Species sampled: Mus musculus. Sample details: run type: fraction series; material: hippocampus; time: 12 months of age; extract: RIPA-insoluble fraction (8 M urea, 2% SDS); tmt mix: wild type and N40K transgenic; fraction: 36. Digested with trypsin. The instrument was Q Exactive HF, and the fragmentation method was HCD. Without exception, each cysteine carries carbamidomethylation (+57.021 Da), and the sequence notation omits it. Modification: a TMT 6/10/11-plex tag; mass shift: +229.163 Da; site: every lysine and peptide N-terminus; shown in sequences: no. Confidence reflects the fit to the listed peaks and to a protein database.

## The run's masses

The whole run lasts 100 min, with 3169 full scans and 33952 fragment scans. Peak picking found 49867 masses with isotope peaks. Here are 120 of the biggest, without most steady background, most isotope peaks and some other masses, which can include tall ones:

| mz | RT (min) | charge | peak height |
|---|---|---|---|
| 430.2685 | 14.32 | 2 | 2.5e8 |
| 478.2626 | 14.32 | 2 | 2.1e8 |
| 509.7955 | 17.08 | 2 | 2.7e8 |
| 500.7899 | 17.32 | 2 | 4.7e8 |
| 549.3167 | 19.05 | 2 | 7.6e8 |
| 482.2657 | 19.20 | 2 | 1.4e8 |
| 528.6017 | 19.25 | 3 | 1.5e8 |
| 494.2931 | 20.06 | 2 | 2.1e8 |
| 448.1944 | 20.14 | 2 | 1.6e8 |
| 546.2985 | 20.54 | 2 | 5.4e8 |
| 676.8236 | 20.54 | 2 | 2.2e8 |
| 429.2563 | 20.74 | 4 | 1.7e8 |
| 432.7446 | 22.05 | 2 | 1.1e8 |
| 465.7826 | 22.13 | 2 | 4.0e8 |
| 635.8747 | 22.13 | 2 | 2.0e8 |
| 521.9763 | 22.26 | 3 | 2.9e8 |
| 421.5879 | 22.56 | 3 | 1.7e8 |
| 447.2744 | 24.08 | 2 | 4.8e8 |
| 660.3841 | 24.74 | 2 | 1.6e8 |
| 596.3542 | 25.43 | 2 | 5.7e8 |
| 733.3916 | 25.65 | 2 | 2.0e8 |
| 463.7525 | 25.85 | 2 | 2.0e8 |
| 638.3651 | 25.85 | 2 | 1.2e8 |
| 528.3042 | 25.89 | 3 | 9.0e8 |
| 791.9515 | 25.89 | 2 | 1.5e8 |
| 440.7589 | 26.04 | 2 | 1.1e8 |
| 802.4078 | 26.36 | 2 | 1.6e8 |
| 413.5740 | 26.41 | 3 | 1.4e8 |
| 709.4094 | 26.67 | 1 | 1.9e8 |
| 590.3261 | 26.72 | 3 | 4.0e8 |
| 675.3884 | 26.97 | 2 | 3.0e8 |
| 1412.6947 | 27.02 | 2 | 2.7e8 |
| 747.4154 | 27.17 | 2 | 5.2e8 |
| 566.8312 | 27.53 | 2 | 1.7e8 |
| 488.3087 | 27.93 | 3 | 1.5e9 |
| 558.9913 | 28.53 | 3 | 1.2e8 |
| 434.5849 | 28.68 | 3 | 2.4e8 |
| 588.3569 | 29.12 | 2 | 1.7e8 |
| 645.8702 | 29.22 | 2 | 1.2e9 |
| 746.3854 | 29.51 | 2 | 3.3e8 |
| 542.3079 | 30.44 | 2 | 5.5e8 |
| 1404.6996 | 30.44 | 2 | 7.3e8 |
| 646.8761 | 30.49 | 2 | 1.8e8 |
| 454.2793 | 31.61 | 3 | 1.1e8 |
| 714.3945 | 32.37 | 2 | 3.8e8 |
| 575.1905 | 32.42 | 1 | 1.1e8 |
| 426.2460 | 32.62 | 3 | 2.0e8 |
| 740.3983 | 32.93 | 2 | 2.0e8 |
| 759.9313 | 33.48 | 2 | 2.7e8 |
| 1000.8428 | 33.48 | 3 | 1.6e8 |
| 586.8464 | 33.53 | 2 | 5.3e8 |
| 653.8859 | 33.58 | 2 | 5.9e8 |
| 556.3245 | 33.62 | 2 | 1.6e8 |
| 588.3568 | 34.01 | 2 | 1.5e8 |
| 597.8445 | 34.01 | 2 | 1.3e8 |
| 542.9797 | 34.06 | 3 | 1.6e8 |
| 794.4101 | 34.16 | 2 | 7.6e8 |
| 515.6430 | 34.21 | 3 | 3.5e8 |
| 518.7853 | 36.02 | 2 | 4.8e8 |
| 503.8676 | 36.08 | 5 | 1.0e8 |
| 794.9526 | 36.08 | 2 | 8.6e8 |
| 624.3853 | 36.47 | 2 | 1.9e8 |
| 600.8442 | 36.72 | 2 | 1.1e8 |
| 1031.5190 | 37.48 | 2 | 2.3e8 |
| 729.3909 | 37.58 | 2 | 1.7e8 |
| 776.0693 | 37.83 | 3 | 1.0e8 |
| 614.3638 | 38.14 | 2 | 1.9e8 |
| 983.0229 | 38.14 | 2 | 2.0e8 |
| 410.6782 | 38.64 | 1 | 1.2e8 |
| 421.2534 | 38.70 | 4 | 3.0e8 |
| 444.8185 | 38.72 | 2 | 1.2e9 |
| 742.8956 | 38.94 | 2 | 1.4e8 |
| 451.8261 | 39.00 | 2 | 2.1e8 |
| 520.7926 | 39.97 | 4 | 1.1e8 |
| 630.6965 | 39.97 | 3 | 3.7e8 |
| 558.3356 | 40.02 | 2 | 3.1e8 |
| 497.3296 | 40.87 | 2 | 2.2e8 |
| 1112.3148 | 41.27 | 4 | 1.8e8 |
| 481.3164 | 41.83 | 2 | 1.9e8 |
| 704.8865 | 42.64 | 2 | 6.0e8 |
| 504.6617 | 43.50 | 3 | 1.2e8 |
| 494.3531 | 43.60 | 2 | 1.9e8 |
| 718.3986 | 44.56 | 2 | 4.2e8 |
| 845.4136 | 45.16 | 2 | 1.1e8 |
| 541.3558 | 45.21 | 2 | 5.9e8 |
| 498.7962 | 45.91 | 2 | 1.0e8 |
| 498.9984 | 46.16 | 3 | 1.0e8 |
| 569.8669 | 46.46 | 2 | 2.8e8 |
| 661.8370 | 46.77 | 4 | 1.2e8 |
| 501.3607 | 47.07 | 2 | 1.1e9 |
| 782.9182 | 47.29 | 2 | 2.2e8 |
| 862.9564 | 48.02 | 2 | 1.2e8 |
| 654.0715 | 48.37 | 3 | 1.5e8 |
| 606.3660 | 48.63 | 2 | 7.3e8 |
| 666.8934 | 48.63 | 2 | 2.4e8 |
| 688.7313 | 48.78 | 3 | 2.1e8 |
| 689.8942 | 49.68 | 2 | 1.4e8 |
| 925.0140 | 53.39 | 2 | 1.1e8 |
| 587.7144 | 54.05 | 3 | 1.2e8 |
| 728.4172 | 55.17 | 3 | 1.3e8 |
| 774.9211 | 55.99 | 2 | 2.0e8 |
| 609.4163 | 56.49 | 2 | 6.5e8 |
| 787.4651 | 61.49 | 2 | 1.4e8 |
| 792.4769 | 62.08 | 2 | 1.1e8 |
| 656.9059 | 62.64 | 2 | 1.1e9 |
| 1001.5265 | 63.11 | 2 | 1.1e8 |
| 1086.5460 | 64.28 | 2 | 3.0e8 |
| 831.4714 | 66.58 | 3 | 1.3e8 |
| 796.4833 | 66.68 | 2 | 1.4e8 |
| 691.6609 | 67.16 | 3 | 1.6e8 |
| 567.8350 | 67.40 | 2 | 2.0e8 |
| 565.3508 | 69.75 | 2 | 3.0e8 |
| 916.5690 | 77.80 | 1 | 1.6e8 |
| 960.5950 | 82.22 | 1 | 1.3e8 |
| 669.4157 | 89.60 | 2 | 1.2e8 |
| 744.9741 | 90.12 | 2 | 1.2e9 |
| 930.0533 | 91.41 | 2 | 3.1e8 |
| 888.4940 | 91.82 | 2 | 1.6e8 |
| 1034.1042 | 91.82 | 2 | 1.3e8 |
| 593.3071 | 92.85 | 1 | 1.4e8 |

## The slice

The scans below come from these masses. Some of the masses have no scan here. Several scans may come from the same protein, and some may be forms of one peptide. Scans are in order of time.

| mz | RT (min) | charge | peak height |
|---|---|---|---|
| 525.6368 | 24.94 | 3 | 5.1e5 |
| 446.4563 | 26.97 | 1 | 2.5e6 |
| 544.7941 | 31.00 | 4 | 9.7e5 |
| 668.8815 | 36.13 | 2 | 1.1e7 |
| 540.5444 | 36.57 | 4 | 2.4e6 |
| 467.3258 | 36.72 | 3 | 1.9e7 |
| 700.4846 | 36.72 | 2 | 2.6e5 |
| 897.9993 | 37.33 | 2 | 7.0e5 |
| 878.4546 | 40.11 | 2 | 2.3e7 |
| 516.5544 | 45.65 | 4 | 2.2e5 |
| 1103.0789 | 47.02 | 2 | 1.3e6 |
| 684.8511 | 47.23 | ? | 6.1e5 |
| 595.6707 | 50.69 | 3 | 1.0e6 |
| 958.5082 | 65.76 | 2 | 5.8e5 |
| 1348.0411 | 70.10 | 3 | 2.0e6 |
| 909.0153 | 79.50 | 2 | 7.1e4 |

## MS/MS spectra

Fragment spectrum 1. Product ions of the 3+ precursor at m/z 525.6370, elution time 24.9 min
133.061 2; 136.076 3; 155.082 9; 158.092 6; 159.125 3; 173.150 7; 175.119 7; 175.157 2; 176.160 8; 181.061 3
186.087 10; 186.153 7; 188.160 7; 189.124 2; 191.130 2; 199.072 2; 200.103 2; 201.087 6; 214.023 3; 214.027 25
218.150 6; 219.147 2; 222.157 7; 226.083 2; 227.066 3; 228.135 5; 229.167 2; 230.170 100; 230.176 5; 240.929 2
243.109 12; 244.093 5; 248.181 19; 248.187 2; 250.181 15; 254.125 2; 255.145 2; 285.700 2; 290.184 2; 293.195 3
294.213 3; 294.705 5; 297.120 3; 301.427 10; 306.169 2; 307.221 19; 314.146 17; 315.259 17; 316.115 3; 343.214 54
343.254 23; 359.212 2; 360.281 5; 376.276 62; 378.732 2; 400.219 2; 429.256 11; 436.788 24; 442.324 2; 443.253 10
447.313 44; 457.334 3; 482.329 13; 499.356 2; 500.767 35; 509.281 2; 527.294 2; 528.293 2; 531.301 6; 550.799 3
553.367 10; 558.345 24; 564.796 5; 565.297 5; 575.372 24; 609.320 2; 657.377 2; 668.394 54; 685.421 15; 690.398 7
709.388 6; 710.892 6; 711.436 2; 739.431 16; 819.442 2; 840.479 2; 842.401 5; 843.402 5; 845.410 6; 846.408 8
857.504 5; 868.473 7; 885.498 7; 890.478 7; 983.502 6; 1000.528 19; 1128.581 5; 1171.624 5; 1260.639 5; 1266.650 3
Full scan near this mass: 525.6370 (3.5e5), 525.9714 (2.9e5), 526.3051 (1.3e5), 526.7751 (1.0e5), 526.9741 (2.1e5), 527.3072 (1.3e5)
Top hit: IRADAEDQAK
Estimated confidence: 99%
From: Na(+)/dicarboxylate cotransporter 3 (Slc13a3, Q91Y63)
Fragment annotation: {"200.103": "int. QA", "201.087": "int. AE", "230.170": "cleaved tag", "244.093": "int. DQ", "250.181": "b2²⁺", "285.700": "b3²⁺", "315.259": "a1", "316.115": "int. DAE", "343.214": "b4²⁺", "343.254": "b1", "376.276": "y1", "378.732": "b5²⁺", "443.253": "b6²⁺", "447.313": "y2", "482.329": "b2-NH3", "499.356": "b2", "500.767": "b7²⁺", "553.367": "b3-NH3", "558.345": "y3-NH3", "564.796": "b8²⁺", "565.297": "b8²⁺+i", "575.372": "y3", "668.394": "b4-NH3", "685.421": "b4", "690.398": "y4", "739.431": "b5-NH3", "819.442": "y5", "857.504": "a6", "868.473": "b6-NH3", "885.498": "b6", "890.478": "y6", "983.502": "b7-NH3", "1000.528": "b7", "1128.581": "b8"}

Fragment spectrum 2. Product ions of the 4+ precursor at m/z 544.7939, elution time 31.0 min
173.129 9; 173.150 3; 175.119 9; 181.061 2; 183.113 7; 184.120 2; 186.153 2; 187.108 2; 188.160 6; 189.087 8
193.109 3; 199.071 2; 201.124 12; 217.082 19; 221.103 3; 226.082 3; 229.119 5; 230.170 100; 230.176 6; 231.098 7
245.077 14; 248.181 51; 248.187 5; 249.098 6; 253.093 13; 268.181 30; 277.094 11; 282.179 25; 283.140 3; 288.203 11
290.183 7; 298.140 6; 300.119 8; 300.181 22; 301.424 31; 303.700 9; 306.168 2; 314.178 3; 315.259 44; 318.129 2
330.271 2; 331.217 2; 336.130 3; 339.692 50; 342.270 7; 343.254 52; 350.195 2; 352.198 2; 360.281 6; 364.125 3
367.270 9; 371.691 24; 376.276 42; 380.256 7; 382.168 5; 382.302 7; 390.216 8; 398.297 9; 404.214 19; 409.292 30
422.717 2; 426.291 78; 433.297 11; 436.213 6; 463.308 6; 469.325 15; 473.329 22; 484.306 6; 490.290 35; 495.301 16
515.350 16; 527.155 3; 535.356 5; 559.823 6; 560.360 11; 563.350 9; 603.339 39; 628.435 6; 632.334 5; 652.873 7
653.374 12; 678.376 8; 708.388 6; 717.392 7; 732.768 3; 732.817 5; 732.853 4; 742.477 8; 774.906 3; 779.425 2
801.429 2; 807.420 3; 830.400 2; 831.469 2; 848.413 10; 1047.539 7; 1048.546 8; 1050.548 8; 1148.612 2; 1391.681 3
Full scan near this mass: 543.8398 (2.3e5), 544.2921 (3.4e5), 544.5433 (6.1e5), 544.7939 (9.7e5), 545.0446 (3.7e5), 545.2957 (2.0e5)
Top hit: IM(ox)HDEVSETENIRK picked at isotope +1
Estimated confidence: 99%
From: Ras-specific guanine nucleotide-releasing factor 1 (Rasgrf1, P27671)
Fragment annotation: {"230.170": "cleaved tag", "300.119": "int. SET-H2O", "314.178": "b3²⁺", "315.259": "a1", "318.129": "int. SET", "343.254": "b1", "371.691": "b4²⁺", "376.276": "y1", "380.256": "y4²⁺", "426.291": "b2-CH4SO", "436.213": "b5²⁺", "490.290": "b2", "495.301": "y6²⁺", "515.350": "y2-NH3", "559.823": "y7²⁺", "563.350": "b3-CH4SO", "603.339": "y8²⁺", "628.435": "y3-NH3", "652.873": "y9²⁺", "653.374": "y9²⁺+i", "678.376": "b4-CH4SO", "708.388": "y10-H2O²⁺", "717.392": "y10²⁺", "742.477": "y4-NH3", "774.906": "y11²⁺", "807.420": "b5-CH4SO"}

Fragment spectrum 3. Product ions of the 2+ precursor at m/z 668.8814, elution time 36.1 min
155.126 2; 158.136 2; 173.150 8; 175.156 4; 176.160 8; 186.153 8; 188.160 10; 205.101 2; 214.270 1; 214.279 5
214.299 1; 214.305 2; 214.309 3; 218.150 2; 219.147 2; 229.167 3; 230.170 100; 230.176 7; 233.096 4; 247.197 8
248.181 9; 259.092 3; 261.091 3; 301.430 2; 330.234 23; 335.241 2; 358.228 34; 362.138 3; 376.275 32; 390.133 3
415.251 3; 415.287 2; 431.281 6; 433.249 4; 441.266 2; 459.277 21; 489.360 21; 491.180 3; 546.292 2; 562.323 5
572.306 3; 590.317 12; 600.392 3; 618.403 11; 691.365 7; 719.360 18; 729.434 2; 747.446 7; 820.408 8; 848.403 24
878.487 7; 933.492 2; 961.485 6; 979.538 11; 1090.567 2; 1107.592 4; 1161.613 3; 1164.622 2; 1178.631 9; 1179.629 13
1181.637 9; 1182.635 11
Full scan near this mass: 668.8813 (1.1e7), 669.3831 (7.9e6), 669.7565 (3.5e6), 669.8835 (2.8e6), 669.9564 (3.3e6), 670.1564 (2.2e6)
Top hit: QTMEELK
Estimated confidence: 99%
From: Hepatocyte growth factor-regulated tyrosine kinase substrate (Hgs, Q99LI8)
Fragment annotation: {"205.101": "int. TM-CO", "230.170": "cleaved tag", "233.096": "int. TM", "259.092": "int. EE", "261.091": "int. ME", "330.234": "a1", "358.228": "b1", "362.138": "int. TME", "376.275": "y1", "390.133": "int. MEE", "431.281": "a2", "441.266": "b2-H2O", "459.277": "b2", "489.360": "y2", "491.180": "int. TMEE", "562.323": "a3", "572.306": "b3-H2O", "590.317": "b3", "600.392": "y3-H2O", "618.403": "y3", "691.365": "a4", "719.360": "b4", "729.434": "y4-H2O", "747.446": "y4", "820.408": "a5", "848.403": "b5", "878.487": "y5", "933.492": "a6", "961.485": "b6", "979.538": "y6"}

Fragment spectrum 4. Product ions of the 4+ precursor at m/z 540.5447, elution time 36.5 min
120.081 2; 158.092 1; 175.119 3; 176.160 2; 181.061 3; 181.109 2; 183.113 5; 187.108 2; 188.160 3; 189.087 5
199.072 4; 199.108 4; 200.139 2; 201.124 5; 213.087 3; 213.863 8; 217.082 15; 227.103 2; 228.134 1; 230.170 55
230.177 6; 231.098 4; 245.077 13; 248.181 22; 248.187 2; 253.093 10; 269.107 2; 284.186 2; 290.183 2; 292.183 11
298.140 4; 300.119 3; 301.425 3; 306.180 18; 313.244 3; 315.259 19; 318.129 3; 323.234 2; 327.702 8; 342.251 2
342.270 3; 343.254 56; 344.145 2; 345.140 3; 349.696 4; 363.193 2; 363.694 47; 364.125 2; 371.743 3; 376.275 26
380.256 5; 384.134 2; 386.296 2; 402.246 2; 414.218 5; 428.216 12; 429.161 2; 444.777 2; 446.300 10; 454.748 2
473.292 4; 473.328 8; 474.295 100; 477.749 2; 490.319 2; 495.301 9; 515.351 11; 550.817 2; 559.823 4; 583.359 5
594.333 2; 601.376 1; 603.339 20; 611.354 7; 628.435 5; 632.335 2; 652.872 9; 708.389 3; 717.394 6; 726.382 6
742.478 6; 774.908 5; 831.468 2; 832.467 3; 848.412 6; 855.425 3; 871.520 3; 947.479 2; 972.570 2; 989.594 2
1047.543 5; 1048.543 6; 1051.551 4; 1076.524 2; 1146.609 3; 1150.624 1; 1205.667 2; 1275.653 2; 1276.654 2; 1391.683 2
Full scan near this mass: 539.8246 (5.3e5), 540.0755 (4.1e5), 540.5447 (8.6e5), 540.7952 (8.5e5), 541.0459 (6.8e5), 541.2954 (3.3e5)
Top hit: IMHDEVSETENIRK
Estimated confidence: 99%
From: Ras-specific guanine nucleotide-releasing factor 1 (Rasgrf1, P27671)
Fragment annotation: {"187.108": "int. VS", "189.087": "int. SE-CO", "199.072": "int. SE-H2O", "200.139": "int. NI-CO", "213.087": "int. ET-H2O", "217.082": "int. SE", "228.134": "int. NI", "230.170": "cleaved tag", "231.098": "int. ET", "245.077": "int. DE", "253.093": "int. HD", "269.107": "int. MH", "300.119": "int. SET-H2O", "306.180": "b3²⁺", "315.259": "a1", "318.129": "int. SET", "323.234": "y3²⁺", "343.254": "b1", "344.145": "int. DEV", "345.140": "int. TEN", "363.694": "b4²⁺", "371.743": "y4-NH3²⁺", "376.275": "y1", "380.256": "y4²⁺", "384.134": "int. MHD", "428.216": "b5²⁺", "444.777": "y5²⁺", "446.300": "a2", "474.295": "b2", "477.749": "b6²⁺", "495.301": "y6²⁺", "515.351": "y2-NH3", "550.817": "y7-H2O²⁺", "559.823": "y7²⁺", "583.359": "a3", "594.333": "y8-H2O²⁺", "603.339": "y8²⁺", "611.354": "b3", "628.435": "y3-NH3", "652.872": "y9²⁺", "708.389": "y10-H2O²⁺", "717.394": "y10²⁺", "726.382": "b4", "742.478": "y4-NH3", "774.908": "y11²⁺", "855.425": "b5", "871.520": "y5-NH3", "972.570": "y6-NH3", "989.594": "y6", "1205.667": "y8"}

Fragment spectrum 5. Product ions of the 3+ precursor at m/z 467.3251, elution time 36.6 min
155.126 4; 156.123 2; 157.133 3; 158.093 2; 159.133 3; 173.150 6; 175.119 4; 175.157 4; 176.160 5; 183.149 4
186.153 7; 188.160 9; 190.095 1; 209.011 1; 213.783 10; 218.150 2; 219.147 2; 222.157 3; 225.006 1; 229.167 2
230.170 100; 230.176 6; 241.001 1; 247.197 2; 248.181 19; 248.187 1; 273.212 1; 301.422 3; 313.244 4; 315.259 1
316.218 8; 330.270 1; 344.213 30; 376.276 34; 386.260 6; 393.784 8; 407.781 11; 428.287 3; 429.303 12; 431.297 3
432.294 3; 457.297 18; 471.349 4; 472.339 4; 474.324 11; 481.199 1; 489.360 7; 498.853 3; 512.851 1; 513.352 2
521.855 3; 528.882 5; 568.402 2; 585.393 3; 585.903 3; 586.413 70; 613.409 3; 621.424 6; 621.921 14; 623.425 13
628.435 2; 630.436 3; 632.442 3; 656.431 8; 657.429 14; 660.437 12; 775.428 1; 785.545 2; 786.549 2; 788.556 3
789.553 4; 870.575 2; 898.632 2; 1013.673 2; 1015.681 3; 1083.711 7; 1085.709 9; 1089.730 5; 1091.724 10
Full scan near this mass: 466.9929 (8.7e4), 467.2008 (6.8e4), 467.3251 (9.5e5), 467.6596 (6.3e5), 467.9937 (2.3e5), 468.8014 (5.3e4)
Top hit: VAGKPLK
Estimated confidence: 50%
Fragment annotation: {"230.170": "cleaved tag", "376.276": "y1", "407.781": "b4²⁺", "429.303": "a3", "457.297": "b3", "471.349": "y2-H2O", "472.339": "y4²⁺", "489.360": "y2", "512.851": "b6²⁺", "568.402": "y3-H2O", "586.413": "y3"}

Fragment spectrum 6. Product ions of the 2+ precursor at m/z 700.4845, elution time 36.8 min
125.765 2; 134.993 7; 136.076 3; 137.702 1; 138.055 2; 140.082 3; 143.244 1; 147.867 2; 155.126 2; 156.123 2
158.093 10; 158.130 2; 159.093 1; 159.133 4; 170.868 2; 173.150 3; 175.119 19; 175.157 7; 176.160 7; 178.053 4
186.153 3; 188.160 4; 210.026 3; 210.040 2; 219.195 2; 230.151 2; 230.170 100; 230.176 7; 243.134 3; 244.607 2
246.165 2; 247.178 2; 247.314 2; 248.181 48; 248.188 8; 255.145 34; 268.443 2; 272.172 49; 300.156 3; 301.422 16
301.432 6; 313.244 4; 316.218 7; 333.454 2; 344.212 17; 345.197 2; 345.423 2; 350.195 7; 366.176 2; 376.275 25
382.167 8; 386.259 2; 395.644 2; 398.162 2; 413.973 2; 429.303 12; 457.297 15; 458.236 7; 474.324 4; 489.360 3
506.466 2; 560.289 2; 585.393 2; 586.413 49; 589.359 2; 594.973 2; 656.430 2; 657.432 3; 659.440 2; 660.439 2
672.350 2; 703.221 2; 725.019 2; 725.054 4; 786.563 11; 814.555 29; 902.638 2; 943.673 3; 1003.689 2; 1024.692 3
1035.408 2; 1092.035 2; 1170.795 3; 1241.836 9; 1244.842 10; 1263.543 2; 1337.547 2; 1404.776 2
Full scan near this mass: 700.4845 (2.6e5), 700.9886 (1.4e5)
Top hit: VAGKPLK
Estimated confidence: 50%
Fragment annotation: {"230.170": "cleaved tag", "376.275": "y1", "429.303": "a3", "457.297": "b3", "489.360": "y2", "586.413": "y3", "786.563": "a4", "814.555": "b4", "943.673": "y4", "1024.692": "b6"}

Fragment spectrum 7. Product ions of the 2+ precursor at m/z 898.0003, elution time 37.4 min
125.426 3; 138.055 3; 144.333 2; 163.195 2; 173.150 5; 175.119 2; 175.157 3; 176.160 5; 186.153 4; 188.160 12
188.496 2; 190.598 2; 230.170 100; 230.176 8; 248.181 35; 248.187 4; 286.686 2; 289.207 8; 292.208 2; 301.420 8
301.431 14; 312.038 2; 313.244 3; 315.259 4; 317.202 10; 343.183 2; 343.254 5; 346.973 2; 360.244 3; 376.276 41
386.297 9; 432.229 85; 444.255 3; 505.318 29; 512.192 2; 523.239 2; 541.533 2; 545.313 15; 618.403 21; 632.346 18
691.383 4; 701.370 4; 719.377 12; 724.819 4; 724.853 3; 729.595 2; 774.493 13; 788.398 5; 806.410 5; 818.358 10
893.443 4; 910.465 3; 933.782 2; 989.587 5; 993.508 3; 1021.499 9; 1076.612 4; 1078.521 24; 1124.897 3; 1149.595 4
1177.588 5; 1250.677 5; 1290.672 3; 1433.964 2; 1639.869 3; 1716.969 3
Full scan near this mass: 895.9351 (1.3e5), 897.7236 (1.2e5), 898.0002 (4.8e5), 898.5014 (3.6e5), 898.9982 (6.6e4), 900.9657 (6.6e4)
Top hit: SDISSSSQGVIEK
Estimated confidence: 99%
From: Nuclear receptor coactivator 1 (Ncoa1, P70365)
Fragment annotation: {"230.170": "cleaved tag", "289.207": "a1", "317.202": "b1", "376.276": "y1", "432.229": "b2", "505.318": "y2", "545.313": "b3", "618.403": "y3", "632.346": "b4", "691.383": "a5", "701.370": "b5-H2O", "719.377": "b5", "774.493": "y5", "788.398": "b6-H2O", "806.410": "b6", "893.443": "b7", "989.587": "y7", "993.508": "a8", "1021.499": "b8", "1076.612": "y8", "1078.521": "b9", "1149.595": "a10", "1177.588": "b10", "1250.677": "y10", "1290.672": "b11"}

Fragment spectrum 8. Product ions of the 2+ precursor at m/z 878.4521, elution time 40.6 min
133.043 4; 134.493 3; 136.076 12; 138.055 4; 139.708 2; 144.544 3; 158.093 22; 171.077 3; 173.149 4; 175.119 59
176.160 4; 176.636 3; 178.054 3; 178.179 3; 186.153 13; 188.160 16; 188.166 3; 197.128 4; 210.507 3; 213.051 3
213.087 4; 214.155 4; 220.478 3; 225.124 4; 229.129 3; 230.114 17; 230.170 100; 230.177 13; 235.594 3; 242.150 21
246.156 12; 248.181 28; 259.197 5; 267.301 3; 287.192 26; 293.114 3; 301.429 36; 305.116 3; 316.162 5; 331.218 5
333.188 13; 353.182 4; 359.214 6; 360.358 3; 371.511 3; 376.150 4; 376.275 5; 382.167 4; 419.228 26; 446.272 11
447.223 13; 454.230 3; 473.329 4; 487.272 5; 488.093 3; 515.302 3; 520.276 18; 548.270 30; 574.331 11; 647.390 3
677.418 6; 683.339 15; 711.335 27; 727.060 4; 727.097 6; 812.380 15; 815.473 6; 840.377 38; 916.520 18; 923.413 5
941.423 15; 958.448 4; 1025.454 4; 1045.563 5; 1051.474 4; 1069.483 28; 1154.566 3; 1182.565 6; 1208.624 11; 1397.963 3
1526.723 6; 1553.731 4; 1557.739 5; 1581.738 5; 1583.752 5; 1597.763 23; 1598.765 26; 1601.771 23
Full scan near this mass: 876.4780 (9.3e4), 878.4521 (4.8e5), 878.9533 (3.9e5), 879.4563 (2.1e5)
Top hit: GCTYETQLQLSAR
Estimated confidence: 99%
From: SH2 domain-containing protein 5 (Sh2d5, Q8JZW5)
Fragment annotation: {"133.043": "imm. C(cam)", "136.076": "imm. Y", "158.093": "y1-NH3", "175.119": "y1", "214.155": "int. QL-CO", "229.129": "y2-NH3", "230.114": "int. TQ", "230.170": "cleaved tag", "242.150": "int. QL", "246.156": "y2", "259.197": "a1", "287.192": "b1", "293.114": "int. YE", "316.162": "y3-NH3", "333.188": "y3", "419.228": "a2", "446.272": "y4", "447.223": "b2", "520.276": "a3", "548.270": "b3", "574.331": "y5", "683.339": "a4", "711.335": "b4", "812.380": "a5", "815.473": "y7", "840.377": "b5", "916.520": "y8", "923.413": "b6-H2O", "941.423": "b6", "1045.563": "y9", "1051.474": "b7-H2O", "1069.483": "b7", "1154.566": "a8", "1182.565": "b8", "1208.624": "y10"}

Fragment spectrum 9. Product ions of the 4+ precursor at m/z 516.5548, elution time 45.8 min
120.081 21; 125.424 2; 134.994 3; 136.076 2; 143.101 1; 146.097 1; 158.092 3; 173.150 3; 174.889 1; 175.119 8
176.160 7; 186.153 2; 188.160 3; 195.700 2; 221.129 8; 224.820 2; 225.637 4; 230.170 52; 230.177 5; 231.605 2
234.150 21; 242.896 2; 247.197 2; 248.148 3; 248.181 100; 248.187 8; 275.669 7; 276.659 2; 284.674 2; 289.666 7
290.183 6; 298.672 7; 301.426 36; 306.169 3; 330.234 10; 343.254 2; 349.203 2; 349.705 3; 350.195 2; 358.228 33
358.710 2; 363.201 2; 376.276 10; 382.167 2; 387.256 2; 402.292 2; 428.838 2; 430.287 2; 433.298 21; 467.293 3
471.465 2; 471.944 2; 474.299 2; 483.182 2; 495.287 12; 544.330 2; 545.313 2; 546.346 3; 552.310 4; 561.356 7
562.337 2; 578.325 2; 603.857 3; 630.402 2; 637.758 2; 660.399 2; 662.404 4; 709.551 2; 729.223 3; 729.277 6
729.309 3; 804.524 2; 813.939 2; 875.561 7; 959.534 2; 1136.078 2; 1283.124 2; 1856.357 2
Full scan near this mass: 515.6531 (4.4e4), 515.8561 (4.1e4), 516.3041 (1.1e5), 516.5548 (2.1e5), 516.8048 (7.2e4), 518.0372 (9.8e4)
Top hit: unidentified

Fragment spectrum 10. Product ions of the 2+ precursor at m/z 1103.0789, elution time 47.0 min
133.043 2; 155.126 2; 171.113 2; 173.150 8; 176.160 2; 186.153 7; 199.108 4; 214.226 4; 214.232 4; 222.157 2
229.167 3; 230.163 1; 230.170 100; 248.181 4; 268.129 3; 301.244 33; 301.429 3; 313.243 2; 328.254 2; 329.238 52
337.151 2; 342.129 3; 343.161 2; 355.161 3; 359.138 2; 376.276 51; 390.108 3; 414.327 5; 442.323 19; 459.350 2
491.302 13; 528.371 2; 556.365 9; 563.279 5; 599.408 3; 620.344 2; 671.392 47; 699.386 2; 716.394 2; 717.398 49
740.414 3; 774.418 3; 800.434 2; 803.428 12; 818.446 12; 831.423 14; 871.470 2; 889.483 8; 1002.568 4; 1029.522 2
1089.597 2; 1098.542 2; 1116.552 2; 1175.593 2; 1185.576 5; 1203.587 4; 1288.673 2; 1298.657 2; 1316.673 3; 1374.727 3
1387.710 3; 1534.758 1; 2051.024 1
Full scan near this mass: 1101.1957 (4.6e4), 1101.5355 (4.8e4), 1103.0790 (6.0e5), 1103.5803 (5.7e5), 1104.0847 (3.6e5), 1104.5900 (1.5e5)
Top hit: VINDCPTSSLATPEDK
Estimated confidence: 99%
From: Prolactin (Prl, P06879)
Fragment annotation: {"133.043": "imm. C(cam)", "171.113": "int. PT-CO", "199.108": "int. PT", "230.170": "cleaved tag", "301.244": "a1", "329.238": "b1", "342.129": "int. PED", "343.161": "int. IND", "359.138": "int. CPT", "376.276": "y1", "390.108": "int. NDC", "414.327": "a2", "442.323": "b2", "491.302": "y2", "528.371": "a3", "556.365": "b3", "620.344": "y3", "671.392": "b4", "699.386": "y4-H2O", "717.398": "y4", "800.434": "y5-H2O", "803.428": "a5", "818.446": "y5", "831.423": "b5", "871.470": "y6-H2O", "889.483": "y6", "1002.568": "y7", "1029.522": "b7", "1089.597": "y8", "1098.542": "b8-H2O", "1116.552": "b8", "1175.593": "a9", "1185.576": "b9-H2O", "1203.587": "b9", "1288.673": "a10", "1298.657": "b10-H2O", "1316.673": "b10", "1374.727": "y11", "1387.710": "b11", "1534.758": "y12"}

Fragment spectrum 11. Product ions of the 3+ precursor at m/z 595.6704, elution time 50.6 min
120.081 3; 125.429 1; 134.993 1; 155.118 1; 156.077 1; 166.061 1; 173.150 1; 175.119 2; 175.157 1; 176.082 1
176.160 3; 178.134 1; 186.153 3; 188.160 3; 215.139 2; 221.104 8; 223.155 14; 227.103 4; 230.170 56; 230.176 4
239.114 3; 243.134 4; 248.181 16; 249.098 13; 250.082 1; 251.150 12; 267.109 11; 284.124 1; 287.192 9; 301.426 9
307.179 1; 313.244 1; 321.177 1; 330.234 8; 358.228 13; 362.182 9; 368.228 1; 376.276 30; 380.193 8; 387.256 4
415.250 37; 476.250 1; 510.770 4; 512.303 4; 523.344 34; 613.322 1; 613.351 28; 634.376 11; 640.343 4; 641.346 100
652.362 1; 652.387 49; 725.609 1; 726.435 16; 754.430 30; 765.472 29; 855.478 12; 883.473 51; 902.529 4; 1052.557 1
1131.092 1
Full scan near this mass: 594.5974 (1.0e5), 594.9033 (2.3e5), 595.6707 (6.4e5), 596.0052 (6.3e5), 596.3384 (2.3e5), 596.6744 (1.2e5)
Top hit: GAGPEIEHLEFK
Estimated confidence: 99%
From: Ras-specific guanine nucleotide-releasing factor 1 (Rasgrf1, P27671)
Fragment annotation: {"120.081": "imm. F", "215.139": "int. EI-CO", "223.155": "int. HL-CO", "227.103": "int. PE", "230.170": "cleaved tag", "239.114": "int. EH-CO", "243.134": "int. EI", "249.098": "int. EH-H2O", "251.150": "int. HL", "267.109": "int. EH", "284.124": "int. GPE", "287.192": "b1", "330.234": "a2", "358.228": "b2", "362.182": "int. IEH-H2O", "376.276": "y1", "380.193": "int. IEH", "387.256": "a3", "415.250": "b3", "510.770": "b8²⁺", "512.303": "b4", "523.344": "y2", "613.351": "a5", "634.376": "y3-H2O", "641.346": "b5", "652.387": "y3", "726.435": "a6", "754.430": "b6", "765.472": "y4", "855.478": "a7", "883.473": "b7", "902.529": "y5"}

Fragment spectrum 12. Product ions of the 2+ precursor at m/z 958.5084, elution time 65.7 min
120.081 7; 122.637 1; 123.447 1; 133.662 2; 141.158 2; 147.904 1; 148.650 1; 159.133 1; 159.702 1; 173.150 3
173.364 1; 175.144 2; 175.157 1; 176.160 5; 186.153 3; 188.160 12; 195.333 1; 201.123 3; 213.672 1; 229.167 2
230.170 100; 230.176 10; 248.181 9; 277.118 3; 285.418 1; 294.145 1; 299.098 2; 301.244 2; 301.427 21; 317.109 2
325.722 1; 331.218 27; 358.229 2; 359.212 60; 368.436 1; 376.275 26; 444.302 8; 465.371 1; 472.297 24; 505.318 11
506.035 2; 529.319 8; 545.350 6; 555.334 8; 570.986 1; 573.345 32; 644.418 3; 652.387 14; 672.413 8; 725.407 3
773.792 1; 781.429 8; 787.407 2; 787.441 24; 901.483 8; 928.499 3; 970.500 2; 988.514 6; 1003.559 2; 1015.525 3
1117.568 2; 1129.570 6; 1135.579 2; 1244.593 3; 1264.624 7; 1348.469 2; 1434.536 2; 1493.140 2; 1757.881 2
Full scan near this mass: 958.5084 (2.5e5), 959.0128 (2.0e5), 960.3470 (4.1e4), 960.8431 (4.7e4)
Top hit: ELTVDNSFEFEK
Estimated confidence: 99%
From: Probable ribosome biogenesis protein RLP24 (Rsl24d1, Q99L28)
Fragment annotation: {"120.081": "imm. F", "201.123": "int. TV", "230.170": "cleaved tag", "277.118": "int. FE", "299.098": "int. DNS-H2O", "317.109": "int. DNS", "331.218": "a1", "359.212": "b1", "376.275": "y1", "444.302": "a2", "472.297": "b2", "505.318": "y2", "545.350": "a3", "555.334": "b3-H2O", "573.345": "b3", "644.418": "a4", "652.387": "y3", "672.413": "b4", "781.429": "y4", "787.441": "b5", "901.483": "b6", "928.499": "y5", "970.500": "b7-H2O", "988.514": "b7", "1015.525": "y6", "1117.568": "b8-H2O", "1129.570": "y7", "1135.579": "b8", "1244.593": "y8", "1264.624": "b9"}

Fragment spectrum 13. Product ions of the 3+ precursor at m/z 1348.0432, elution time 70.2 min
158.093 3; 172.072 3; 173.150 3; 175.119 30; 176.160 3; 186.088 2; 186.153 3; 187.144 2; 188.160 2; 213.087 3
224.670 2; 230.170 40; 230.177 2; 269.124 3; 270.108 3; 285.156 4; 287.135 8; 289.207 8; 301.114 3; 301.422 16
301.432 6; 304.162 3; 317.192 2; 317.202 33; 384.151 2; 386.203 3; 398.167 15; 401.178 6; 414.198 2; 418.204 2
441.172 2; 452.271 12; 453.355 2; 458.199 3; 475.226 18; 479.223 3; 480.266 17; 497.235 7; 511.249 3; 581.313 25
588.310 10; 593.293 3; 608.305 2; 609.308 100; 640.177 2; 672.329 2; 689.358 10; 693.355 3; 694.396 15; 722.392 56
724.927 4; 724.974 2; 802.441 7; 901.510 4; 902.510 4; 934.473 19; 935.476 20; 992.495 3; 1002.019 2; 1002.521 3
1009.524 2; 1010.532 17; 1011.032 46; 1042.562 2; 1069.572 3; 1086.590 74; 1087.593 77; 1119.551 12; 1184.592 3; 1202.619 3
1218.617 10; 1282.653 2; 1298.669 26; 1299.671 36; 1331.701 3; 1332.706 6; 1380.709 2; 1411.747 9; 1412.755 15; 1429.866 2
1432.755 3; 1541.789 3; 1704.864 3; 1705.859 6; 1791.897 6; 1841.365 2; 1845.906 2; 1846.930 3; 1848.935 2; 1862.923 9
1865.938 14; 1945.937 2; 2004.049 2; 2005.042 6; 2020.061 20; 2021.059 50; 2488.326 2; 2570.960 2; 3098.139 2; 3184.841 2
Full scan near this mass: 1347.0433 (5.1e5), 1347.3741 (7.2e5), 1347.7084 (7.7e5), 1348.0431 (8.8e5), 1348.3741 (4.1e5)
Top hit: VFTYFM(ox)VGASAVCIILTICEICYLIFHRIMR
Estimated confidence: 30%
Fragment annotation: {"158.093": "y1-NH3", "175.119": "y1", "230.170": "cleaved tag", "1069.572": "y16²⁺", "1791.897": "b14", "1848.935": "y30-NH3²⁺"}

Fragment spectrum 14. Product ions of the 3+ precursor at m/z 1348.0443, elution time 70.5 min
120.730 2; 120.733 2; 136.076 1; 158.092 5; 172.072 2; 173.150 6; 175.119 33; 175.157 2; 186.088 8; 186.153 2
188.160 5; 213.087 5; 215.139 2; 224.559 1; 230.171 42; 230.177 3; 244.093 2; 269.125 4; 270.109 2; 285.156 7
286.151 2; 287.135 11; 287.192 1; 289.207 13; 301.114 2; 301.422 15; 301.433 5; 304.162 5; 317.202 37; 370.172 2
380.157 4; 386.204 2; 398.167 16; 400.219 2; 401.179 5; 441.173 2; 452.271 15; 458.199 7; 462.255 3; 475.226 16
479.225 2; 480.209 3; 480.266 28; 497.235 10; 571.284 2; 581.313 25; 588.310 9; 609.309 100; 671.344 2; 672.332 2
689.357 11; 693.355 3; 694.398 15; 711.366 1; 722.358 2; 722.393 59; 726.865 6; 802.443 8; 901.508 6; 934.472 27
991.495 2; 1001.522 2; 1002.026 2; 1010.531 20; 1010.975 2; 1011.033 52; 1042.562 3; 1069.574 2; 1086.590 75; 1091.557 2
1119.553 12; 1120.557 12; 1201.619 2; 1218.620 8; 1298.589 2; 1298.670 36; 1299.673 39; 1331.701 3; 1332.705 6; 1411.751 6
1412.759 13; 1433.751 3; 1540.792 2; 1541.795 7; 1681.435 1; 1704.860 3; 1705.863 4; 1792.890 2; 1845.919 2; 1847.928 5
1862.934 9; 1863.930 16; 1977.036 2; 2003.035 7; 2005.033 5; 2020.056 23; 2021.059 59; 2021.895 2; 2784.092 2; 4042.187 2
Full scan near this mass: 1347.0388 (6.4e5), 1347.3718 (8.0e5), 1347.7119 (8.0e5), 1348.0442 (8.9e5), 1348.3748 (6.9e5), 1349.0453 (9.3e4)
Top hit: ARQFM(ox)MTLTGRMIVAEGLLHDSQDLHVLDTLER
Estimated confidence: 30%
Could also be: SITN(deam)DSAVLSLFQSINTM(ox)HPQLLELLNQLDERR, probability 5%
Fragment annotation for the leading candidate: {"158.092": "y1-NH3", "175.119": "y1", "230.171": "cleaved tag", "286.151": "y2-H2O", "287.135": "y2-NH3", "304.162": "y2", "400.219": "y3-NH3", "1010.531": "b6", "1862.934": "y32-NH3²⁺"}

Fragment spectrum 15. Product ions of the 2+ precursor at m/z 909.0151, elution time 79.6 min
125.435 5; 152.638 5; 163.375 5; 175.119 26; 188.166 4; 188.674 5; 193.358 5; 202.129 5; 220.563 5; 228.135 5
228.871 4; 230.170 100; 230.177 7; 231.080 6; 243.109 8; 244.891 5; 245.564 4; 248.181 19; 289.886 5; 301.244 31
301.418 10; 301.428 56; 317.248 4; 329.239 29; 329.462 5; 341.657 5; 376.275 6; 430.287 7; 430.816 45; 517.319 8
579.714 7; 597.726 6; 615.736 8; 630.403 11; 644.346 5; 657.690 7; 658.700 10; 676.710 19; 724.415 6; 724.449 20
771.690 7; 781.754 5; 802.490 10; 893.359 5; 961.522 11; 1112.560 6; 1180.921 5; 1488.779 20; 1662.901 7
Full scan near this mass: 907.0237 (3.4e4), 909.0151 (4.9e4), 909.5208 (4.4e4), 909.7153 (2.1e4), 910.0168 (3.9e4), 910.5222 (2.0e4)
Top hit: none found

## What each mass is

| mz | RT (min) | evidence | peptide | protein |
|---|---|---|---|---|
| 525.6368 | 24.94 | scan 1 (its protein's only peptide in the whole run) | IRADAEDQAK | Slc13a3 (rests on one peptide) |
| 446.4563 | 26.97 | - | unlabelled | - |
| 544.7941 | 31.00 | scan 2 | IM(ox)HDEVSETENIRK picked at isotope +1 | Rasgrf1 |
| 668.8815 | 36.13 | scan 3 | QTMEELK | Hgs |
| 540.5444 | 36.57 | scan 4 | IMHDEVSETENIRK | Rasgrf1 |
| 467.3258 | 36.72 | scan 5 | VAGKPLK (uncertain) | - |
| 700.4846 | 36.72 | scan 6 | VAGKPLK (uncertain) | - |
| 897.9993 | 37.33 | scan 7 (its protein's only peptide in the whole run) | SDISSSSQGVIEK | Ncoa1 (rests on one peptide) |
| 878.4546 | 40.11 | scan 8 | GCTYETQLQLSAR | Sh2d5 |
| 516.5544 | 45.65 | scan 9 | unlabelled | - |
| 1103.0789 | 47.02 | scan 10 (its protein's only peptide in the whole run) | VINDCPTSSLATPEDK | Prl (rests on one peptide) |
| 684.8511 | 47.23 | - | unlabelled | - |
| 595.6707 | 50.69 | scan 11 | GAGPEIEHLEFK | Rasgrf1 |
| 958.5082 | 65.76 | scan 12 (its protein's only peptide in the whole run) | ELTVDNSFEFEK | Rsl24d1 (rests on one peptide) |
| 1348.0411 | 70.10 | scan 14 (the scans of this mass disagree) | ARQFM(ox)MTLTGRMIVAEGLLHDSQDLHVLDTLER (only a guess) | - |
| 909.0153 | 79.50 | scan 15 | unlabelled | - |

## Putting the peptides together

- Scans 2, 4 and 11: 2 peptides of Ras-specific guanine nucleotide-releasing factor 1 (Rasgrf1, P27671). These scans cover residues 426-439 and 542-553 of its 1262 residues.